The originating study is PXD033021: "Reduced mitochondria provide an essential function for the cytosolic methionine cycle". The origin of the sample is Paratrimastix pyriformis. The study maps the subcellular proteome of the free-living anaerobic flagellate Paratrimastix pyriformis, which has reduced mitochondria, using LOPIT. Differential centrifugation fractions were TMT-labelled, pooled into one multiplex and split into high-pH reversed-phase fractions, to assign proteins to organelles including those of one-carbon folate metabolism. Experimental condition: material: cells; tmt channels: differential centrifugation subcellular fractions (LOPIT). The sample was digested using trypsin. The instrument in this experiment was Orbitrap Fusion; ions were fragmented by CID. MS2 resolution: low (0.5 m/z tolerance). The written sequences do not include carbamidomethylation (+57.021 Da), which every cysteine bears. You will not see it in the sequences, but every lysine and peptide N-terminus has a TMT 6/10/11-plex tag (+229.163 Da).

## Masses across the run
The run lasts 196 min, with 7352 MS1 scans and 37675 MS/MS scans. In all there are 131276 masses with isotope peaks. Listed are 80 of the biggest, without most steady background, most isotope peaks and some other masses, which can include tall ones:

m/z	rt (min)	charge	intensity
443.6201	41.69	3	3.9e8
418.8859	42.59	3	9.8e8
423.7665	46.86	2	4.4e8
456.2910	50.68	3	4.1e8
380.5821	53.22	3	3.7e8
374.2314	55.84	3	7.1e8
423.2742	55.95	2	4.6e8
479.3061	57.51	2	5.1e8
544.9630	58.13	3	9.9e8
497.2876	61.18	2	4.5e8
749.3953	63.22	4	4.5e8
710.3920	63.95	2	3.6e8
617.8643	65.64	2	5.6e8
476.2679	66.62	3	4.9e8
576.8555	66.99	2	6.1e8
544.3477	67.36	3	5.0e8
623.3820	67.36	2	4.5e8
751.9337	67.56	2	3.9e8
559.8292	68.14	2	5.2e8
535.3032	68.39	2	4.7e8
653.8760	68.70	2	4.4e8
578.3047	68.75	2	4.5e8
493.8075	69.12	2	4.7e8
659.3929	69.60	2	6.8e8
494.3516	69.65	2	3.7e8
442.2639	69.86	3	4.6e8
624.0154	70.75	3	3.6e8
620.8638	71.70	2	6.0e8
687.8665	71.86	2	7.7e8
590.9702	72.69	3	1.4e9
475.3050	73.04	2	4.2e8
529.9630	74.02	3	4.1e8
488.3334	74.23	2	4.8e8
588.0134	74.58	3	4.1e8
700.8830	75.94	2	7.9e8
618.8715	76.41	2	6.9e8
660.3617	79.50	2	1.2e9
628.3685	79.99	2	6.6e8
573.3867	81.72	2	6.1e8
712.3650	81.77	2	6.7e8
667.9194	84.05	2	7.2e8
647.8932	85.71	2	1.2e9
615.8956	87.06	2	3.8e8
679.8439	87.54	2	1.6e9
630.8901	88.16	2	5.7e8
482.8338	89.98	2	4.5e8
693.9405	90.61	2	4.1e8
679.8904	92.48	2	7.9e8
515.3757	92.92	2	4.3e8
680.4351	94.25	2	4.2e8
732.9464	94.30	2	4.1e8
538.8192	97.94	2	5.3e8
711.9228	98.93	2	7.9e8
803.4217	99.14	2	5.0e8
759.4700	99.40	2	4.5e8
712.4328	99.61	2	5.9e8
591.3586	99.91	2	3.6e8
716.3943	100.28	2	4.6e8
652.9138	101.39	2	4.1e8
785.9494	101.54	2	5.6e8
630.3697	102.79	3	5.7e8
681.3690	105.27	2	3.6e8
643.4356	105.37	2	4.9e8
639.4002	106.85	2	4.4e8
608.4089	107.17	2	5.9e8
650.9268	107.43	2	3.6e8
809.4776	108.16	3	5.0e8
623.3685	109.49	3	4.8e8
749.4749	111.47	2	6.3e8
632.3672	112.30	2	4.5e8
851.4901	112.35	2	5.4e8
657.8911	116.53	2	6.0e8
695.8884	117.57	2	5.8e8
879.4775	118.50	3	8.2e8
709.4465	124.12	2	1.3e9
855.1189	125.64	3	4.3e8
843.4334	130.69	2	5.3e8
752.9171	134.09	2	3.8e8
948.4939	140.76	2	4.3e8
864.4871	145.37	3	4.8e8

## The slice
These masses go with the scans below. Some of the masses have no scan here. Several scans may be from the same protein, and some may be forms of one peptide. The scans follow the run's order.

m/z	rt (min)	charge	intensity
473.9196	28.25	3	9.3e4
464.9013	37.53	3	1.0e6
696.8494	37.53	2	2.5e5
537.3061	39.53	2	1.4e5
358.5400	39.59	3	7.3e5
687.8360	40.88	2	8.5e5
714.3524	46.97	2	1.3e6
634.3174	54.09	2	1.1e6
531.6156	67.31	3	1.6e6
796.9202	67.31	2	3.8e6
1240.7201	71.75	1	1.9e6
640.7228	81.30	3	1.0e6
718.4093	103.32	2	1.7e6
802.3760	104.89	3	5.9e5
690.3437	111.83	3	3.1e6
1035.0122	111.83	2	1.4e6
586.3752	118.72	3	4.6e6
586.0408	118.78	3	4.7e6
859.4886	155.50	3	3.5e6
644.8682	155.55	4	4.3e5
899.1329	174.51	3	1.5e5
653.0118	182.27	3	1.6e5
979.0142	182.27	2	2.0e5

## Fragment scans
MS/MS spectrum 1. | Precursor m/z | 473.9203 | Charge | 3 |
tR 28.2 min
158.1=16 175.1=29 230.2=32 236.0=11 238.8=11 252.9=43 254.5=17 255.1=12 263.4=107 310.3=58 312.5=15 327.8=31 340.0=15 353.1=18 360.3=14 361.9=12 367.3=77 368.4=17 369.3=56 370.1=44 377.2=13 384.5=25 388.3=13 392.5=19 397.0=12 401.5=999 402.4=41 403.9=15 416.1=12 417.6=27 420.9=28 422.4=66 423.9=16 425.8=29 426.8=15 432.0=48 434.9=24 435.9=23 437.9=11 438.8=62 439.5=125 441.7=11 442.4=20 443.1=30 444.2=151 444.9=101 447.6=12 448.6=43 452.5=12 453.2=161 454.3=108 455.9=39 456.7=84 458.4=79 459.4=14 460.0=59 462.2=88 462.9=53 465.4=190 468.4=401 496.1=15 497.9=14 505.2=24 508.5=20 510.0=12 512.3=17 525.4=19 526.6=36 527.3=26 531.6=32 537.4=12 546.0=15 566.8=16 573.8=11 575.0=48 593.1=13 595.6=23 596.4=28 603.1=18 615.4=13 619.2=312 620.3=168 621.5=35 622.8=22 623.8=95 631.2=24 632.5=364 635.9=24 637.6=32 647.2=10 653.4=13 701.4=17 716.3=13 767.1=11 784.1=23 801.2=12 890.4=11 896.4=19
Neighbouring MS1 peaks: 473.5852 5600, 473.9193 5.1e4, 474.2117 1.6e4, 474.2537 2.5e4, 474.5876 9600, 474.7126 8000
Suggested sequence: HHDFERPPR
Estimated probability: 0.99
Protein: Branchpoint-bridging protein (PAPYR_5685, A0ABQ8UJA9)
Fragment matches: {"175.1": "y1+", "263.4": "y4++", "327.8": "y5++", "367.3": "b1+", "368.4": "b1+ M+1", "369.3": "y3+", "401.5": "y6++", "439.5": "b5-H2O++", "468.4": "precursor-H2O+++", "527.3": "y8++", "575.0": "b7++", "619.2": "b3+", "620.3": "b3+ M+1"}

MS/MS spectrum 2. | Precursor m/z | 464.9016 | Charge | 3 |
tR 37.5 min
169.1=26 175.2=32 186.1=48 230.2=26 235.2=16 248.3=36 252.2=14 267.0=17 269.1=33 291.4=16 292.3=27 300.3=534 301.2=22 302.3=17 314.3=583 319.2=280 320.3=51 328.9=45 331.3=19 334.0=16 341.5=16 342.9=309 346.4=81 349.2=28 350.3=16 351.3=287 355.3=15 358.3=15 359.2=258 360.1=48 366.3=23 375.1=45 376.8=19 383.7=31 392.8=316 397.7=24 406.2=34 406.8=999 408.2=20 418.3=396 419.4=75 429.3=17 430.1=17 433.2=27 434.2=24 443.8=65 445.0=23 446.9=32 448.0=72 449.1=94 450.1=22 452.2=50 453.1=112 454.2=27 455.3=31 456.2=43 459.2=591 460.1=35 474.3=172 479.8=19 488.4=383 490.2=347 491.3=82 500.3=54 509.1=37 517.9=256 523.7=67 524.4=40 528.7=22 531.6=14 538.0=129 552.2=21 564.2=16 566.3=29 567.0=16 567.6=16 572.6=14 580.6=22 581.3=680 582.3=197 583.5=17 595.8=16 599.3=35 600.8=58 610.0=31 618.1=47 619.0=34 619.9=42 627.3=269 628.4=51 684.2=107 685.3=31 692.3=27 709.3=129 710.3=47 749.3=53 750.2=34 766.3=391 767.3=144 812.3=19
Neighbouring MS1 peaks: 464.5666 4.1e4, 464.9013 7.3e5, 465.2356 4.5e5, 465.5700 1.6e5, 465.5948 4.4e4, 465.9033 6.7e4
Suggested sequence: EMHGQYVGSR
Estimated probability: 0.99
Protein: RNA-binding protein 42 (PAPYR_1178, A0ABQ8UV97)
Fragment matches: {"175.2": "y1+", "314.3": "b3++", "319.2": "y3+", "342.9": "b4++", "346.4": "y6-H2O++", "359.2": "b1+", "360.1": "b1+ M+1", "383.7": "y7++", "406.8": "b5++", "418.3": "y4+", "419.4": "y4+ M+1", "452.2": "y8++", "459.2": "precursor-H2O+++", "488.4": "b6++", "490.2": "b2+", "491.3": "b2+ M+1", "517.9": "y9++", "538.0": "b7++", "566.3": "b8++", "581.3": "y5+", "582.3": "y5+ M+1", "599.3": "a3+", "627.3": "b3+", "628.4": "b3+ M+1", "684.2": "b4+", "685.3": "b4+ M+1", "709.3": "y6+", "710.3": "y6+ M+1", "766.3": "y7+", "767.3": "y7+ M+1"}

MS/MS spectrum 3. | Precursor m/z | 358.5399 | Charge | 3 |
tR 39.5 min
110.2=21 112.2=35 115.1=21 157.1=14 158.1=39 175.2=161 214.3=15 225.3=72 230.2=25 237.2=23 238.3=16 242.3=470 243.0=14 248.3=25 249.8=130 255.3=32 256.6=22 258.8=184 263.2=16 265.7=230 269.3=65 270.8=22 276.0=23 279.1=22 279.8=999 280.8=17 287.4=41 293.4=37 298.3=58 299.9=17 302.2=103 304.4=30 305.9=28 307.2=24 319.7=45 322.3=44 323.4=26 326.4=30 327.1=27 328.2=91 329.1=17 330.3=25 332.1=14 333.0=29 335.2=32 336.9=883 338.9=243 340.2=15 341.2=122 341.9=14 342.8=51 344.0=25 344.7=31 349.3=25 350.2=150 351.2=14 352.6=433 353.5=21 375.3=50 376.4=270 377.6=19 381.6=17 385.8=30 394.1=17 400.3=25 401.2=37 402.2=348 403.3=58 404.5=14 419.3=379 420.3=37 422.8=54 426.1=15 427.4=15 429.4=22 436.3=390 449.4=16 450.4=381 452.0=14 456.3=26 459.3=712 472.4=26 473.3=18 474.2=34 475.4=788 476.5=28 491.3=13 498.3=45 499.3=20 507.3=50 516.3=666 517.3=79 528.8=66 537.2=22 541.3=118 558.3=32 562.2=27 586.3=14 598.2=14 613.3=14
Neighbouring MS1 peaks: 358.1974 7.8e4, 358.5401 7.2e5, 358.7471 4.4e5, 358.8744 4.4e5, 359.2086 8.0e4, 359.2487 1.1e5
Suggested sequence: GDRPPFR
Estimated probability: 0.99
Protein: Branchpoint-bridging protein (PAPYR_5685, A0ABQ8UJA9)
Fragment matches: {"175.2": "y1+", "258.8": "y4++", "279.8": "b3++", "322.3": "y2+", "328.2": "b4++", "336.9": "y5++", "352.6": "precursor-H2O+++", "402.2": "b2+", "403.3": "b2+ M+1", "419.3": "y3+", "420.3": "y3+ M+1", "450.4": "b6++", "516.3": "y4+", "517.3": "y4+ M+1", "541.3": "b3-NH3+", "558.3": "b3+"}

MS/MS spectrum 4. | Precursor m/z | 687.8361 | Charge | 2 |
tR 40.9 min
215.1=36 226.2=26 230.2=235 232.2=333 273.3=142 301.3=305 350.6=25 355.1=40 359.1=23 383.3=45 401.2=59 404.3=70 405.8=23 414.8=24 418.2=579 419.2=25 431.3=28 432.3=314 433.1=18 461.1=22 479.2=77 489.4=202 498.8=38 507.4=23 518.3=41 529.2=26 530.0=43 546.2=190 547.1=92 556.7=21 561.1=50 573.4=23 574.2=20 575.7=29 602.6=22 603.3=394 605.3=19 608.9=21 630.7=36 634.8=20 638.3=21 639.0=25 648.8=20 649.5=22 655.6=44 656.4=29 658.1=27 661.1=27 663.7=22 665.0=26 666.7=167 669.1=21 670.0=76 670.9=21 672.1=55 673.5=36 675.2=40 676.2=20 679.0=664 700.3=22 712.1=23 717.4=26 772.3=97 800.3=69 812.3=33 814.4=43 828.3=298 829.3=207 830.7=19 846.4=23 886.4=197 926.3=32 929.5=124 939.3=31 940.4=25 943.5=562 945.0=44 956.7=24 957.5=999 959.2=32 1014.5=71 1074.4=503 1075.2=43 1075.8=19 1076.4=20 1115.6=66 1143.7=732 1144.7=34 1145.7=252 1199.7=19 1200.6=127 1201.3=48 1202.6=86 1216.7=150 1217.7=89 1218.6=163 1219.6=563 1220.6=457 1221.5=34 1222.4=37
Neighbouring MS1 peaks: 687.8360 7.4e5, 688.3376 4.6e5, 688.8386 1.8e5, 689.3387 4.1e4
Suggested sequence: AMGGGPQEGEGR
Estimated probability: 0.99
Protein: Replication factor C subunit 3 (PAPYR_2522, A0ABQ8URC9)
Fragment matches: {"215.1": "y2-NH3+", "232.2": "y2+", "273.3": "a1+", "301.3": "b1+", "401.2": "y4-NH3+", "404.3": "a2+", "418.2": "y4+", "419.2": "y4+ M+1", "432.3": "b2+", "489.4": "b3+", "518.3": "a4+", "546.2": "b4+", "603.3": "b5+", "675.2": "y6+", "676.2": "y6+ M+1", "679.0": "precursor-H2O++", "700.3": "b6+", "772.3": "y7+", "812.3": "y8-NH3+", "828.3": "b7+", "886.4": "y9+", "929.5": "a8+", "943.5": "y10+", "957.5": "b8+", "1014.5": "b9+", "1074.4": "y11+", "1143.7": "b10+", "1144.7": "b10+ M+1", "1200.6": "b11+"}

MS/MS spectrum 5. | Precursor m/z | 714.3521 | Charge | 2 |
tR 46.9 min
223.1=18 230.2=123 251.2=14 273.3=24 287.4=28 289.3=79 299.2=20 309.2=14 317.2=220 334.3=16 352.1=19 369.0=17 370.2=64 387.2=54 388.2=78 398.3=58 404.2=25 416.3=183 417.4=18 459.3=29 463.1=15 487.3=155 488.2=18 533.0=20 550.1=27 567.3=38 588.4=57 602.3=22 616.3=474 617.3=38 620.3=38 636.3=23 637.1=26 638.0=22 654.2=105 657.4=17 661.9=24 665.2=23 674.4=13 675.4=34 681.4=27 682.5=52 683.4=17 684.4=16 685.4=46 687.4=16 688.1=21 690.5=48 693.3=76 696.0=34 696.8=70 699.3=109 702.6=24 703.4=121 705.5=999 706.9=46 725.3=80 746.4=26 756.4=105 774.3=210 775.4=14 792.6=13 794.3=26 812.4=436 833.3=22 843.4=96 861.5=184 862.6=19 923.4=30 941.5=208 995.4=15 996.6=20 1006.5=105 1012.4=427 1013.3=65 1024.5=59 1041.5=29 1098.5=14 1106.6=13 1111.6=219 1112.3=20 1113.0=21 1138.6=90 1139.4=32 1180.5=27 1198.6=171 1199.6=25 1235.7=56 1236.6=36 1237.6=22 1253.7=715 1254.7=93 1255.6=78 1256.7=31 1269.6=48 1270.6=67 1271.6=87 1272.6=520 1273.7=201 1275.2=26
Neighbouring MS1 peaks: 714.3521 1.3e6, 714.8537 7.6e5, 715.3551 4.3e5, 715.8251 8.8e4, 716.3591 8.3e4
Suggested sequence: SVAESASYNDR
Estimated probability: 0.99
Protein: Pre-mRNA-splicing factor cwc2 (PAPYR_5038, A0ABQ8UKN5)
Fragment matches: {"289.3": "a1+", "317.2": "b1+", "387.2": "y3-NH3+", "388.2": "a2+", "398.3": "b2-H2O+", "404.2": "y3+", "416.3": "b2+", "417.4": "b2+ M+1", "459.3": "a3+", "487.3": "b3+", "488.2": "b3+ M+1", "567.3": "y4+", "588.4": "a4+", "616.3": "b4+", "617.3": "b4+ M+1", "636.3": "y5-H2O+", "654.2": "y5+", "675.4": "a5+", "685.4": "b5-H2O+", "703.4": "b5+", "705.5": "precursor-H2O++", "725.3": "y6+", "746.4": "a6+", "756.4": "b6-H2O+", "774.3": "b6+", "775.4": "b6+ M+1", "794.3": "y7-H2O+", "812.4": "y7+", "843.4": "b7-H2O+", "861.5": "b7+", "862.6": "b7+ M+1", "923.4": "y8-H2O+", "941.5": "y8+", "996.6": "a8+", "1006.5": "b8-H2O+", "1012.4": "y9+", "1013.3": "y9+ M+1", "1024.5": "b8+", "1111.6": "y10+", "1138.6": "b9+", "1139.4": "b9+ M+1", "1235.7": "b10-H2O+", "1253.7": "b10+", "1254.7": "b10+ M+1"}

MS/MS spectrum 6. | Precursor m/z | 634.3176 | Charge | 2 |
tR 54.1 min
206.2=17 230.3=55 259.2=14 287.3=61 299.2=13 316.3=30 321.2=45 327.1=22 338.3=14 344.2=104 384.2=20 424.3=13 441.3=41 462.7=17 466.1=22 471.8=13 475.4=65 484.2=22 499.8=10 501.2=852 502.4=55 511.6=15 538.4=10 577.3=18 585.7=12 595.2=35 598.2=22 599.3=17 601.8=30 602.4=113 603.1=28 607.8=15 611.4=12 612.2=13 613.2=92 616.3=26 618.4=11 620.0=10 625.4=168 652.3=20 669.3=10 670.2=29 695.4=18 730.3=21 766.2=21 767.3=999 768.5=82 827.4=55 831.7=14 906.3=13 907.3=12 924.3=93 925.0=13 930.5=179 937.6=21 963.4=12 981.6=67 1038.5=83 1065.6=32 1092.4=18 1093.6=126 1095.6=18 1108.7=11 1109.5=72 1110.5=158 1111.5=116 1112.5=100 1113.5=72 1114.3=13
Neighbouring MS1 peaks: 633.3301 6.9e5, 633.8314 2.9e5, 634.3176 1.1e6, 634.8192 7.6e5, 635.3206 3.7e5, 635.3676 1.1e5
Suggested sequence: GGPPGGDYYR
Estimated probability: 0.99
Protein: Branchpoint-bridging protein (PAPYR_5685, A0ABQ8UJA9)
Fragment matches: {"287.3": "b1+", "316.3": "a2+", "321.2": "y2-NH3+", "344.2": "b2+", "441.3": "b3+", "484.2": "y3-NH3+", "501.2": "y3+", "502.4": "y3+ M+1", "595.2": "b5+", "598.2": "y4-H2O+", "616.3": "y4+", "625.4": "precursor-H2O++", "730.3": "y6+", "767.3": "b7+", "768.5": "b7+ M+1", "827.4": "y7+", "924.3": "y8+", "930.5": "b8+", "981.6": "y9+", "1065.6": "a9+", "1093.6": "b9+"}

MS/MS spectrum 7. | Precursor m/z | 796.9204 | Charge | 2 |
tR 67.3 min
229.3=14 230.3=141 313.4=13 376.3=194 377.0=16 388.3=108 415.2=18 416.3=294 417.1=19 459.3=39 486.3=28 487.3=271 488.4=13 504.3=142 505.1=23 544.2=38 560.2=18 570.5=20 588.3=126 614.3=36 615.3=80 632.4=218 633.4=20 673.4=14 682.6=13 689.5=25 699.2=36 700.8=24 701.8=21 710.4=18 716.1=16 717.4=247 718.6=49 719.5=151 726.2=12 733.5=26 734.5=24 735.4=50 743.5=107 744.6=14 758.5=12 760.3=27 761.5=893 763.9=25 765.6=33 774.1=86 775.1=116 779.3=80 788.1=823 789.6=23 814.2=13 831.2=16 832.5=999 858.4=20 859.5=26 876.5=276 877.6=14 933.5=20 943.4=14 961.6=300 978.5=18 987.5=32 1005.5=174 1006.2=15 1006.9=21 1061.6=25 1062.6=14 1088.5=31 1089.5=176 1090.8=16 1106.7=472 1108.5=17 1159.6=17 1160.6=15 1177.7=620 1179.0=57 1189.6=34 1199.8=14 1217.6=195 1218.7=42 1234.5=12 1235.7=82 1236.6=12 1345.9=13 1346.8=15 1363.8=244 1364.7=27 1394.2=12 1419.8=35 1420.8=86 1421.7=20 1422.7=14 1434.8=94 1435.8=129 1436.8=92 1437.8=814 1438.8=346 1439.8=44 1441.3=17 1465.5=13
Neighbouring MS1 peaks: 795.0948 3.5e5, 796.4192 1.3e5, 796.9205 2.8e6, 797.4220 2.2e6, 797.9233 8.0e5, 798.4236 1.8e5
Suggested sequence: WATEDEQQK
Estimated probability: 0.99
Protein: Pre-mRNA-splicing factor cwc2 (PAPYR_5038, A0ABQ8UKN5)
Fragment matches: {"376.3": "y1+", "388.3": "a1+", "416.3": "b1+", "417.1": "b1+ M+1", "459.3": "a2+", "486.3": "y2-H2O+", "487.3": "b2+", "488.4": "b2+ M+1", "504.3": "y2+", "505.1": "y2+ M+1", "588.3": "b3+", "614.3": "y3-H2O+", "615.3": "y3-NH3+", "632.4": "y3+", "633.4": "y3+ M+1", "689.5": "a4+", "717.4": "b4+", "743.5": "y4-H2O+", "744.6": "y4-H2O+ M+1", "761.5": "y4+", "788.1": "precursor-H2O++", "832.5": "b5+", "858.4": "y5-H2O+", "859.5": "y5-NH3+", "876.5": "y5+", "877.6": "y5+ M+1", "933.5": "a6+", "961.6": "b6+", "987.5": "y6-H2O+", "1005.5": "y6+", "1061.6": "a7+", "1088.5": "y7-H2O+", "1089.5": "b7+", "1106.7": "y7+", "1177.7": "y8+", "1189.6": "a8+", "1217.6": "b8+", "1218.7": "b8+ M+1"}

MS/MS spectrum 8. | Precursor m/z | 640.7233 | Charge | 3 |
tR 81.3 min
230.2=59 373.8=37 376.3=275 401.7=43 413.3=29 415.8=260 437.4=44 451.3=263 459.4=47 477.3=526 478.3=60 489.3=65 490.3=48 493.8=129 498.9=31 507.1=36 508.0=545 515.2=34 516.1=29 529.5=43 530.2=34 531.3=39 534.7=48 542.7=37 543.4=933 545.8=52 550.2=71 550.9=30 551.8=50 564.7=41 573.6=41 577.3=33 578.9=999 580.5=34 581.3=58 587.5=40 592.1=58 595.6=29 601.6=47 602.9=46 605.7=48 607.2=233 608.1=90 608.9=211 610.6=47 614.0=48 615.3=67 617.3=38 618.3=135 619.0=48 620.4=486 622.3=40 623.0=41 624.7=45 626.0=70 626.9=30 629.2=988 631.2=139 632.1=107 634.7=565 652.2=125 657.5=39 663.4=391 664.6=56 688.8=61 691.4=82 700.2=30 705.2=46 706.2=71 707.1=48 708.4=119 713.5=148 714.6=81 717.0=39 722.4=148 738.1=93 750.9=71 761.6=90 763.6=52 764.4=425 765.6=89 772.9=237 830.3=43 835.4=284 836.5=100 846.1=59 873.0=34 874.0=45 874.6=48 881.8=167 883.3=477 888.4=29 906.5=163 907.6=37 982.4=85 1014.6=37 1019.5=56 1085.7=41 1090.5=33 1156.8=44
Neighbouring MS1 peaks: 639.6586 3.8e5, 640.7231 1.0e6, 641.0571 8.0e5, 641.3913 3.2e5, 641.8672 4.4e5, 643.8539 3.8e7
Suggested sequence: KNEALAATWTK
Estimated probability: 0.99
Protein: Structural maintenance of chromosomes protein (PAPYR_5151, A0ABQ8UIM5)
Fragment matches: {"376.3": "y1+", "415.8": "b3++", "451.3": "b4++", "477.3": "y2+", "478.3": "y2+ M+1", "508.0": "b5++", "543.4": "b6++", "545.8": "y8++", "578.9": "b7++", "587.5": "b1+", "620.4": "b8-H2O++", "629.2": "b8++", "634.7": "precursor-H2O+++", "663.4": "y3+", "664.6": "y3+ M+1", "713.5": "b9-H2O++", "722.4": "b9++", "764.4": "y4+", "765.6": "y4+ M+1", "772.9": "b10++", "835.4": "y5+", "836.5": "y5+ M+1", "906.5": "y6+", "907.6": "y6+ M+1", "1014.6": "b5+", "1019.5": "y7+", "1085.7": "b6+", "1156.8": "b7+"}

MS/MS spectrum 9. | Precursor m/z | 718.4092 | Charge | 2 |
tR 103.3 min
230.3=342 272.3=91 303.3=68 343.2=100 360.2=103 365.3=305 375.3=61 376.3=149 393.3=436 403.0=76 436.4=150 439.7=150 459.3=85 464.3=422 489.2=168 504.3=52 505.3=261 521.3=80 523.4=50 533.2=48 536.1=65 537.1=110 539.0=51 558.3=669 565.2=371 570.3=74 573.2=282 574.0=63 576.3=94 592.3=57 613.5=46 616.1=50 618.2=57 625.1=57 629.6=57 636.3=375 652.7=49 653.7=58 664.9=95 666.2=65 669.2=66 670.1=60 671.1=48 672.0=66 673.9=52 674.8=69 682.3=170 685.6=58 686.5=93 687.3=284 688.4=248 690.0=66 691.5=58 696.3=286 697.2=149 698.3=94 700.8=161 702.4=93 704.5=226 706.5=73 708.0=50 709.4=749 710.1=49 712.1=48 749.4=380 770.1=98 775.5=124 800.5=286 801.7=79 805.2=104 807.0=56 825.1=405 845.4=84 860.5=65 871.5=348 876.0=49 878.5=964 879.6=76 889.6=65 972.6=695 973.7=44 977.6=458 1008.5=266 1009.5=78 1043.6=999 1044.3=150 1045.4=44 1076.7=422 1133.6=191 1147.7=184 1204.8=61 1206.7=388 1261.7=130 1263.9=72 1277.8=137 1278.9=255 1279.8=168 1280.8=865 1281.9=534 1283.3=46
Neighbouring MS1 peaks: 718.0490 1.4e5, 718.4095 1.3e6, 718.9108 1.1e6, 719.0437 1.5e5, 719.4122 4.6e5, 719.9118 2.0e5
Suggested sequence: YATALEVVAGGR
Estimated probability: 0.99
Protein: Structural maintenance of chromosomes protein (PAPYR_5151, A0ABQ8UIM5)
Fragment matches: {"343.2": "y4-NH3+", "360.2": "y4+", "365.3": "a1+", "393.3": "b1+", "436.4": "a2+ or y9++", "459.3": "y5+", "464.3": "b2+", "558.3": "y6+", "636.3": "b4+", "687.3": "y7+", "709.4": "precursor-H2O++", "749.4": "b5+", "800.5": "y8+", "860.5": "b6-H2O+", "871.5": "y9+", "878.5": "b6+", "879.6": "b6+ M+1", "972.6": "y10+", "973.7": "y10+ M+1", "977.6": "b7+", "1043.6": "y11+", "1076.7": "b8+", "1147.7": "b9+", "1204.8": "b10+", "1261.7": "b11+"}

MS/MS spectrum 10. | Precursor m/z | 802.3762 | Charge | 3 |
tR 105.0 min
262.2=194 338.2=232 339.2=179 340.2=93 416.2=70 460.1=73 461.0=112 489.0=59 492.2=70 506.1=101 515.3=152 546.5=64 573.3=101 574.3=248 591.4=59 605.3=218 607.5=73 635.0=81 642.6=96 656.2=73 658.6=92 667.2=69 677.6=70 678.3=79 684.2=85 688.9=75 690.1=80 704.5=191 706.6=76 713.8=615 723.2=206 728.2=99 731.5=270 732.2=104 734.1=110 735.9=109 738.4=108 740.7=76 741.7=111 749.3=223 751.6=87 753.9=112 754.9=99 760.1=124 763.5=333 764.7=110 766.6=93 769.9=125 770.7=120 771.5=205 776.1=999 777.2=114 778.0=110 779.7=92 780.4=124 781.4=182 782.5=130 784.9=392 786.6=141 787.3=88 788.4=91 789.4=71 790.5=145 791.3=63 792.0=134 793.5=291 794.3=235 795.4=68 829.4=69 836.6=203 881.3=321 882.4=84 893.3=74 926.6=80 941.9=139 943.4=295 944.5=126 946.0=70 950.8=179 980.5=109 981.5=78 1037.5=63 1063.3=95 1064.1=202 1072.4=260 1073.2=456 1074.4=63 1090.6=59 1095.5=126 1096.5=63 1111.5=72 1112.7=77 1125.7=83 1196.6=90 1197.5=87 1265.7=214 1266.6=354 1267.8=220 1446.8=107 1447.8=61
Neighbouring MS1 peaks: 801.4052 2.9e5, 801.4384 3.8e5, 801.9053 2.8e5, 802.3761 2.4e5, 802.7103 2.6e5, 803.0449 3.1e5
Suggested sequence: WVPSEDEHTDVFIDEDSR
Estimated probability: 0.99
Protein: Importin alpha re-exporter (PAPYR_7911, A0ABQ8UGG4)
Fragment matches: {"262.2": "y2+", "416.2": "b1+", "506.1": "y4+", "515.3": "b2+", "605.3": "b8++", "667.2": "y11++", "704.5": "b10-H2O++", "713.8": "b10++", "732.2": "y12++", "734.1": "y6+", "753.9": "b11-H2O++", "836.6": "b12++", "881.3": "y7+", "882.4": "y7+ M+1", "943.4": "b6+", "944.5": "b6+ M+1", "946.0": "y16++", "950.8": "b14++", "980.5": "y8+", "981.5": "y8+ M+1", "1072.4": "b7+ or b16++", "1095.5": "y9+", "1096.5": "y9+ M+1", "1196.6": "y10+"}

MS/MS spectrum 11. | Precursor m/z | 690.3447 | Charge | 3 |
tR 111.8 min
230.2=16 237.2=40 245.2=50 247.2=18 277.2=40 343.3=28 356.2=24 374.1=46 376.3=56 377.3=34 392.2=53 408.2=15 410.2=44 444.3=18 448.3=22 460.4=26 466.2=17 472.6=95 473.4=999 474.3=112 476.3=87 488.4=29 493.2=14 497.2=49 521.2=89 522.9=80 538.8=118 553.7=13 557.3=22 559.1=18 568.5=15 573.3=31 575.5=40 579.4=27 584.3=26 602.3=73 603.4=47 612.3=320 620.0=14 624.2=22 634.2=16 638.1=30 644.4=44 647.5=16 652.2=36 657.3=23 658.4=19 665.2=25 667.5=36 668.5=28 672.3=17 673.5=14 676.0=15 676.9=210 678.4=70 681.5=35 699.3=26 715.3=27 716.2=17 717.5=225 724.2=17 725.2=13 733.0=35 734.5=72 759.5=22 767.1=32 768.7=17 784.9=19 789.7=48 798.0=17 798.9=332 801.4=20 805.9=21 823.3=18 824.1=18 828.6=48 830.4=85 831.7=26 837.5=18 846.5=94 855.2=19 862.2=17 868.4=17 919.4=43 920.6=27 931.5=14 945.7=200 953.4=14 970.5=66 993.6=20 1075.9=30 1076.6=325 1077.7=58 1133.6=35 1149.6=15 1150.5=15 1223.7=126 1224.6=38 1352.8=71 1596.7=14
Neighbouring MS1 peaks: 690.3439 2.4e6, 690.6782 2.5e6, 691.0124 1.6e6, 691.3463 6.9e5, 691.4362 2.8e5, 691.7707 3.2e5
Suggested sequence: LTEADADMFEDEPK
Estimated probability: 0.99
Protein: Importin alpha re-exporter (PAPYR_7911, A0ABQ8UGG4)
Fragment matches: {"237.2": "y2++", "343.3": "b1+", "376.3": "y1+", "473.4": "y2+", "474.3": "y2+ M+1", "538.8": "b8++", "573.3": "b3+", "602.3": "y3+", "612.3": "b9++", "644.4": "b4+", "676.9": "b10++", "717.5": "y4+", "734.5": "b11++", "759.5": "b5+", "798.9": "b12++", "830.4": "b6+", "846.5": "y5+", "945.7": "b7+", "993.6": "y6+", "1076.6": "b8+", "1077.7": "b8+ M+1", "1223.7": "b9+", "1224.6": "b9+ M+1", "1352.8": "b10+", "1596.7": "b12+"}

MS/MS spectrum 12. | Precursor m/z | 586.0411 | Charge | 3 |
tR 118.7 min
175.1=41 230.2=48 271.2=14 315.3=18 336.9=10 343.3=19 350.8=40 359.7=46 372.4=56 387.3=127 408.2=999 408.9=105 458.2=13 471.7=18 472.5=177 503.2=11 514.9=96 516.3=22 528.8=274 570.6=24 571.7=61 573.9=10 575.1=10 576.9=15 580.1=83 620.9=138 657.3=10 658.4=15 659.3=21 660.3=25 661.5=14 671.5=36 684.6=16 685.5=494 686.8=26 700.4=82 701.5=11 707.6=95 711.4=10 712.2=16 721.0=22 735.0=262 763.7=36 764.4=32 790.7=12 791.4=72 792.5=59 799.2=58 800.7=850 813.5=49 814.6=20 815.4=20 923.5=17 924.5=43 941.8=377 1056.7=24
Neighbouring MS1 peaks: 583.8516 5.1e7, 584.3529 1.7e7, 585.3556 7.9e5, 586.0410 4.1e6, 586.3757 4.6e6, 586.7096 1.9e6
Suggested sequence: IKDQLIAEVLR
Estimated probability: 0.99
Protein: Importin alpha re-exporter (PAPYR_7911, A0ABQ8UGG4)
Fragment matches: {"175.1": "y1+", "343.3": "b1+", "387.3": "y3+", "408.2": "b3++", "472.5": "b4++", "516.3": "y4+", "528.8": "y9++ or b5++", "580.1": "precursor-H2O+++", "620.9": "b7++", "685.5": "b8++", "700.4": "y6+", "701.5": "y6+ M+1", "707.6": "y10++", "735.0": "b9++", "791.4": "b10++", "813.5": "y7+", "814.6": "y7+ M+1", "924.5": "y8-NH3+"}

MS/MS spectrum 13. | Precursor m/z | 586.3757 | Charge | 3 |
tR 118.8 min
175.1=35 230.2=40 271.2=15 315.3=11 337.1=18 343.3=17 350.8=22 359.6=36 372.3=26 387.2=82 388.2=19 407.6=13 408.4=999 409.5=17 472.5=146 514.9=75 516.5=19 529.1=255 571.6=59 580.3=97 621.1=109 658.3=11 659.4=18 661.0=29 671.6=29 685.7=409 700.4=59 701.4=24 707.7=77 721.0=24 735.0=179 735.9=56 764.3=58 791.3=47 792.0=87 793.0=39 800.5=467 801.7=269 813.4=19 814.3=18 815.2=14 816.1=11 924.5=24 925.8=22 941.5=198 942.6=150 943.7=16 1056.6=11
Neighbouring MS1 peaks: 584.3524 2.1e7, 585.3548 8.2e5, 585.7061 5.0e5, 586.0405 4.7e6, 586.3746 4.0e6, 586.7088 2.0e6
Suggested sequence: IKDQLIAEVLR isolated at M+1
Estimated probability: 0.99
Protein: Importin alpha re-exporter (PAPYR_7911, A0ABQ8UGG4)
Fragment matches: {"175.1": "y1+", "343.3": "b1+", "387.2": "y3+", "388.2": "y3+ M+1", "408.4": "b3++", "472.5": "b4++", "529.1": "b5++ or y9++", "580.3": "precursor-H2O+++", "621.1": "b7++", "685.7": "b8++", "700.4": "y6+", "701.4": "y6+ M+1", "707.7": "y10++", "735.0": "b9++", "924.5": "y8-NH3+", "941.5": "y8+", "942.6": "y8+ M+1"}

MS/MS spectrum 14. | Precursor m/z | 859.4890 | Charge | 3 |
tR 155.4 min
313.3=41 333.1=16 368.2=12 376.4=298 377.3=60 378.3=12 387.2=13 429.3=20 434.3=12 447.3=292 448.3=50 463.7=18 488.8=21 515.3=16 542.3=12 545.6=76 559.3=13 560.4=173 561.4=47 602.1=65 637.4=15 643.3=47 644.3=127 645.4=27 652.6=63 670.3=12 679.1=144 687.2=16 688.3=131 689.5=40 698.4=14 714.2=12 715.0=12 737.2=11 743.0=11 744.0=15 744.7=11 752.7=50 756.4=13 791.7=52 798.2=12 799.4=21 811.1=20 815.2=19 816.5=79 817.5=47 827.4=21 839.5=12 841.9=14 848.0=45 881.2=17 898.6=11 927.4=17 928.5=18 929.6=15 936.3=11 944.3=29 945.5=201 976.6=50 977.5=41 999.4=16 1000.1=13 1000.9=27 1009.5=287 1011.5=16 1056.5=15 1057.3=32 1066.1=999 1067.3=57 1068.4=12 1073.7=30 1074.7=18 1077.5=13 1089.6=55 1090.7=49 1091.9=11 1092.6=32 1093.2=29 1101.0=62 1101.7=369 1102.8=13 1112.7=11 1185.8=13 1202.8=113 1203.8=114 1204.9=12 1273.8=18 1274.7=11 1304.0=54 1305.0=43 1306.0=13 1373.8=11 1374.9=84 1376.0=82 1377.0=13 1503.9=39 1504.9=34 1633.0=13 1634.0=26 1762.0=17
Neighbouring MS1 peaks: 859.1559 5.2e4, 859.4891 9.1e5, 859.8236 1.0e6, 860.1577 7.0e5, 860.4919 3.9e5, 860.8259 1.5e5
Suggested sequence: FGPIFGQILTAEEQQQLAK
Estimated probability: 0.99
Protein: Importin alpha re-exporter (PAPYR_7911, A0ABQ8UGG4)
Fragment matches: {"376.4": "y1+", "447.3": "y2+", "448.3": "y2+ M+1", "560.4": "y3+", "561.4": "y3+ M+1", "644.3": "b4+", "645.4": "b4+ M+1", "652.6": "b10++", "679.1": "b11-H2O++ or y10-H2O++", "752.7": "b12++", "791.7": "b5+", "816.5": "y5+", "817.5": "y5+ M+1", "945.5": "b15++", "976.6": "b7+", "1009.5": "b16++", "1066.1": "b17++", "1073.7": "y7+", "1074.7": "y7+ M+1", "1089.6": "b8+", "1202.8": "y8+ or b9+", "1304.0": "b10+", "1305.0": "b10+ M+1", "1374.9": "b11+ or y10+", "1503.9": "b12+", "1504.9": "b12+ M+1"}

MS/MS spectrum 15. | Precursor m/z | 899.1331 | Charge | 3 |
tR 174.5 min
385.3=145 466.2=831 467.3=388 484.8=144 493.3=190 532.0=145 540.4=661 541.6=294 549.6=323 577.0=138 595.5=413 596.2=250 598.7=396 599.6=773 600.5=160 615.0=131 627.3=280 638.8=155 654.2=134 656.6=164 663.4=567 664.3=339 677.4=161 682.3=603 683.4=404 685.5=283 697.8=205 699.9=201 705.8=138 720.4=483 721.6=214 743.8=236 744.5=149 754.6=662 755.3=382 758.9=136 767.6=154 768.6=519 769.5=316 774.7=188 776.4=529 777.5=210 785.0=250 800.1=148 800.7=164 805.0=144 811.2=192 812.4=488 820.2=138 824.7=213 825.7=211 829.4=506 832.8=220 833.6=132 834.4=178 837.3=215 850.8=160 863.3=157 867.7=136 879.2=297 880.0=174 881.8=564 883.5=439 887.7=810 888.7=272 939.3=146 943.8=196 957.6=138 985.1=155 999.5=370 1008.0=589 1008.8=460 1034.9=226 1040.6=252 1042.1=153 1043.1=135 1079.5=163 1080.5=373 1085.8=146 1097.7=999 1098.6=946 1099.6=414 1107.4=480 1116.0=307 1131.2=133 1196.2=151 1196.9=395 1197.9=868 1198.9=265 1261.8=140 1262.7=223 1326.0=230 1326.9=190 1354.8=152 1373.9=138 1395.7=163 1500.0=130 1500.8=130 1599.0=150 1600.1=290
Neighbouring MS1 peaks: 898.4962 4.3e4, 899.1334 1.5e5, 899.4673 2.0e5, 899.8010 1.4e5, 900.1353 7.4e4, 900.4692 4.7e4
Suggested sequence: AIQLLDTLVECIGTQESEYQR
Estimated probability: 0.99
Protein: Importin alpha re-exporter (PAPYR_7911, A0ABQ8UGG4)
Fragment matches: {"466.2": "y3+", "549.6": "y9++ or b8++", "595.5": "y4+", "663.4": "b10++", "682.3": "y5+", "743.8": "b11++", "768.6": "b5+", "769.5": "b5+ M+1", "800.1": "y13++ or b12++", "879.2": "b14++", "883.5": "b6+", "939.3": "y7+", "1008.0": "b16++", "1040.6": "y8+", "1097.7": "y9+ or b8+", "1116.0": "b18++", "1196.9": "b9+ or b19++", "1599.0": "b12+"}

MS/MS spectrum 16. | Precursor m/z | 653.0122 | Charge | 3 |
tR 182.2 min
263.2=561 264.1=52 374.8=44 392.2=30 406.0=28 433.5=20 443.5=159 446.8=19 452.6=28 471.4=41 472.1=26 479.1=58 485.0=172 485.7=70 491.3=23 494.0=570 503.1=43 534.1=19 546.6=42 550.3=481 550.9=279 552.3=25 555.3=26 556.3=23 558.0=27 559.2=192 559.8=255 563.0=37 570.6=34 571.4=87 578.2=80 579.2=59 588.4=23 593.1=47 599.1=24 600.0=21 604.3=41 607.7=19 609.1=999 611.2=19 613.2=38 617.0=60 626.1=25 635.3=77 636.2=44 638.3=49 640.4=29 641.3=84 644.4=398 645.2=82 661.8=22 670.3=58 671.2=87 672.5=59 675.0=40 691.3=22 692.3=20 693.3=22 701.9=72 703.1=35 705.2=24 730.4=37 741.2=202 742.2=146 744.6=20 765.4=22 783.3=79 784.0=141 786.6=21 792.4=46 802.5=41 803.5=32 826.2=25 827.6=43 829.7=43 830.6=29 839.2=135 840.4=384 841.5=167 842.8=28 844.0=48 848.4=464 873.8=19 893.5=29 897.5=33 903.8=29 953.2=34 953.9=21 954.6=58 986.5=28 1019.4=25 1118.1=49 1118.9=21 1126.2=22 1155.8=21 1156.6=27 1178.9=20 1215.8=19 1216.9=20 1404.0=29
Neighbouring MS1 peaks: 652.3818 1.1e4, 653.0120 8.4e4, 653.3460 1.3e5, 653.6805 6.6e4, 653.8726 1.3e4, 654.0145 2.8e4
Suggested sequence: AGIVTMTTLVADYEPF
Estimated probability: 0.99
Protein: Importin alpha re-exporter (PAPYR_7911, A0ABQ8UGG4)
Fragment matches: {"263.2": "y2+", "392.2": "y3+", "443.5": "a3+ or b7-H2O++", "471.4": "b3+", "494.0": "b8-H2O++", "550.3": "b9-H2O++", "552.3": "b4-H2O+", "555.3": "y4+", "559.8": "b9++", "609.1": "b10++", "644.4": "b11++", "670.3": "y5+", "671.2": "b5+", "741.2": "y6+", "802.5": "b6+", "839.2": "b14-H2O++", "840.4": "y7+", "841.5": "y7+ M+1", "848.4": "b14++"}

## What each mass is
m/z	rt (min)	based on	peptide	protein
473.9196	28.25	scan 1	HHDFERPPR	Branchpoint-bridging protein (A0ABQ8UJA9)
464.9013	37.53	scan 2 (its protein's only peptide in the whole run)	EMHGQYVGSR	RNA-binding protein 42 (A0ABQ8UV97) (rests on one peptide)
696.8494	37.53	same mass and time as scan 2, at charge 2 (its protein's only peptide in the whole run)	EMHGQYVGSR	RNA-binding protein 42 (A0ABQ8UV97) (rests on one peptide)
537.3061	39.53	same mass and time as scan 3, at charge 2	GDRPPFR	Branchpoint-bridging protein (A0ABQ8UJA9)
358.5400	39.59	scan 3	GDRPPFR	Branchpoint-bridging protein (A0ABQ8UJA9)
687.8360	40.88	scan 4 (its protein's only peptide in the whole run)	AMGGGPQEGEGR	Replication factor C subunit 3 (A0ABQ8URC9) (rests on one peptide)
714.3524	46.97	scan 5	SVAESASYNDR	Pre-mRNA-splicing factor cwc2 (A0ABQ8UKN5)
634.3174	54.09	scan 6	GGPPGGDYYR	Branchpoint-bridging protein (A0ABQ8UJA9)
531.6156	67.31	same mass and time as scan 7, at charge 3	WATEDEQQK	Pre-mRNA-splicing factor cwc2 (A0ABQ8UKN5)
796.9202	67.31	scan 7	WATEDEQQK	Pre-mRNA-splicing factor cwc2 (A0ABQ8UKN5)
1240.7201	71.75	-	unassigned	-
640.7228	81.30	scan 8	KNEALAATWTK	Structural maintenance of chromosomes protein (A0ABQ8UIM5)
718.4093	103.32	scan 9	YATALEVVAGGR	Structural maintenance of chromosomes protein (A0ABQ8UIM5)
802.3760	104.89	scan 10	WVPSEDEHTDVFIDEDSR	Importin alpha re-exporter (A0ABQ8UGG4)
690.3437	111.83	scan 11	LTEADADMFEDEPK	Importin alpha re-exporter (A0ABQ8UGG4)
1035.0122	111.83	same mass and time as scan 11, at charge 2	LTEADADMFEDEPK	Importin alpha re-exporter (A0ABQ8UGG4)
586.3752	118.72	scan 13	IKDQLIAEVLR isolated at M+1	Importin alpha re-exporter (A0ABQ8UGG4)
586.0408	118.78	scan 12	IKDQLIAEVLR	Importin alpha re-exporter (A0ABQ8UGG4)
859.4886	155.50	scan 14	FGPIFGQILTAEEQQQLAK	Importin alpha re-exporter (A0ABQ8UGG4)
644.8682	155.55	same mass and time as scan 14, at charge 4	FGPIFGQILTAEEQQQLAK	Importin alpha re-exporter (A0ABQ8UGG4)
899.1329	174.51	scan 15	AIQLLDTLVECIGTQESEYQR	Importin alpha re-exporter (A0ABQ8UGG4)
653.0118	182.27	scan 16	AGIVTMTTLVADYEPF	Importin alpha re-exporter (A0ABQ8UGG4)
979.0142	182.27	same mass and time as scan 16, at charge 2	AGIVTMTTLVADYEPF	Importin alpha re-exporter (A0ABQ8UGG4)

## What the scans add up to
- Scans 1, 3 and 6: 3 peptides of Branchpoint-bridging protein (PAPYR_5685, A0ABQ8UJA9). These scans cover residues 427-435, 453-462 and 489-495 of its 872 residues.
- Scans 5 and 7: 2 peptides of Pre-mRNA-splicing factor cwc2 (PAPYR_5038, A0ABQ8UKN5). These scans cover residues 198-206 and 447-457 of its 663 residues.
- Scans 8 and 9: 2 peptides of Structural maintenance of chromosomes protein (PAPYR_5151, A0ABQ8UIM5). These scans cover residues 632-643 and 1177-1187 of its 1541 residues.
- Scans 10, 11, 12, 13, 14, 15 and 16: 6 peptides of Importin alpha re-exporter (PAPYR_7911, A0ABQ8UGG4). These scans cover residues 67-84, 87-97, 357-370, 763-783, 863-878 and 1033-1051 of its 1063 residues.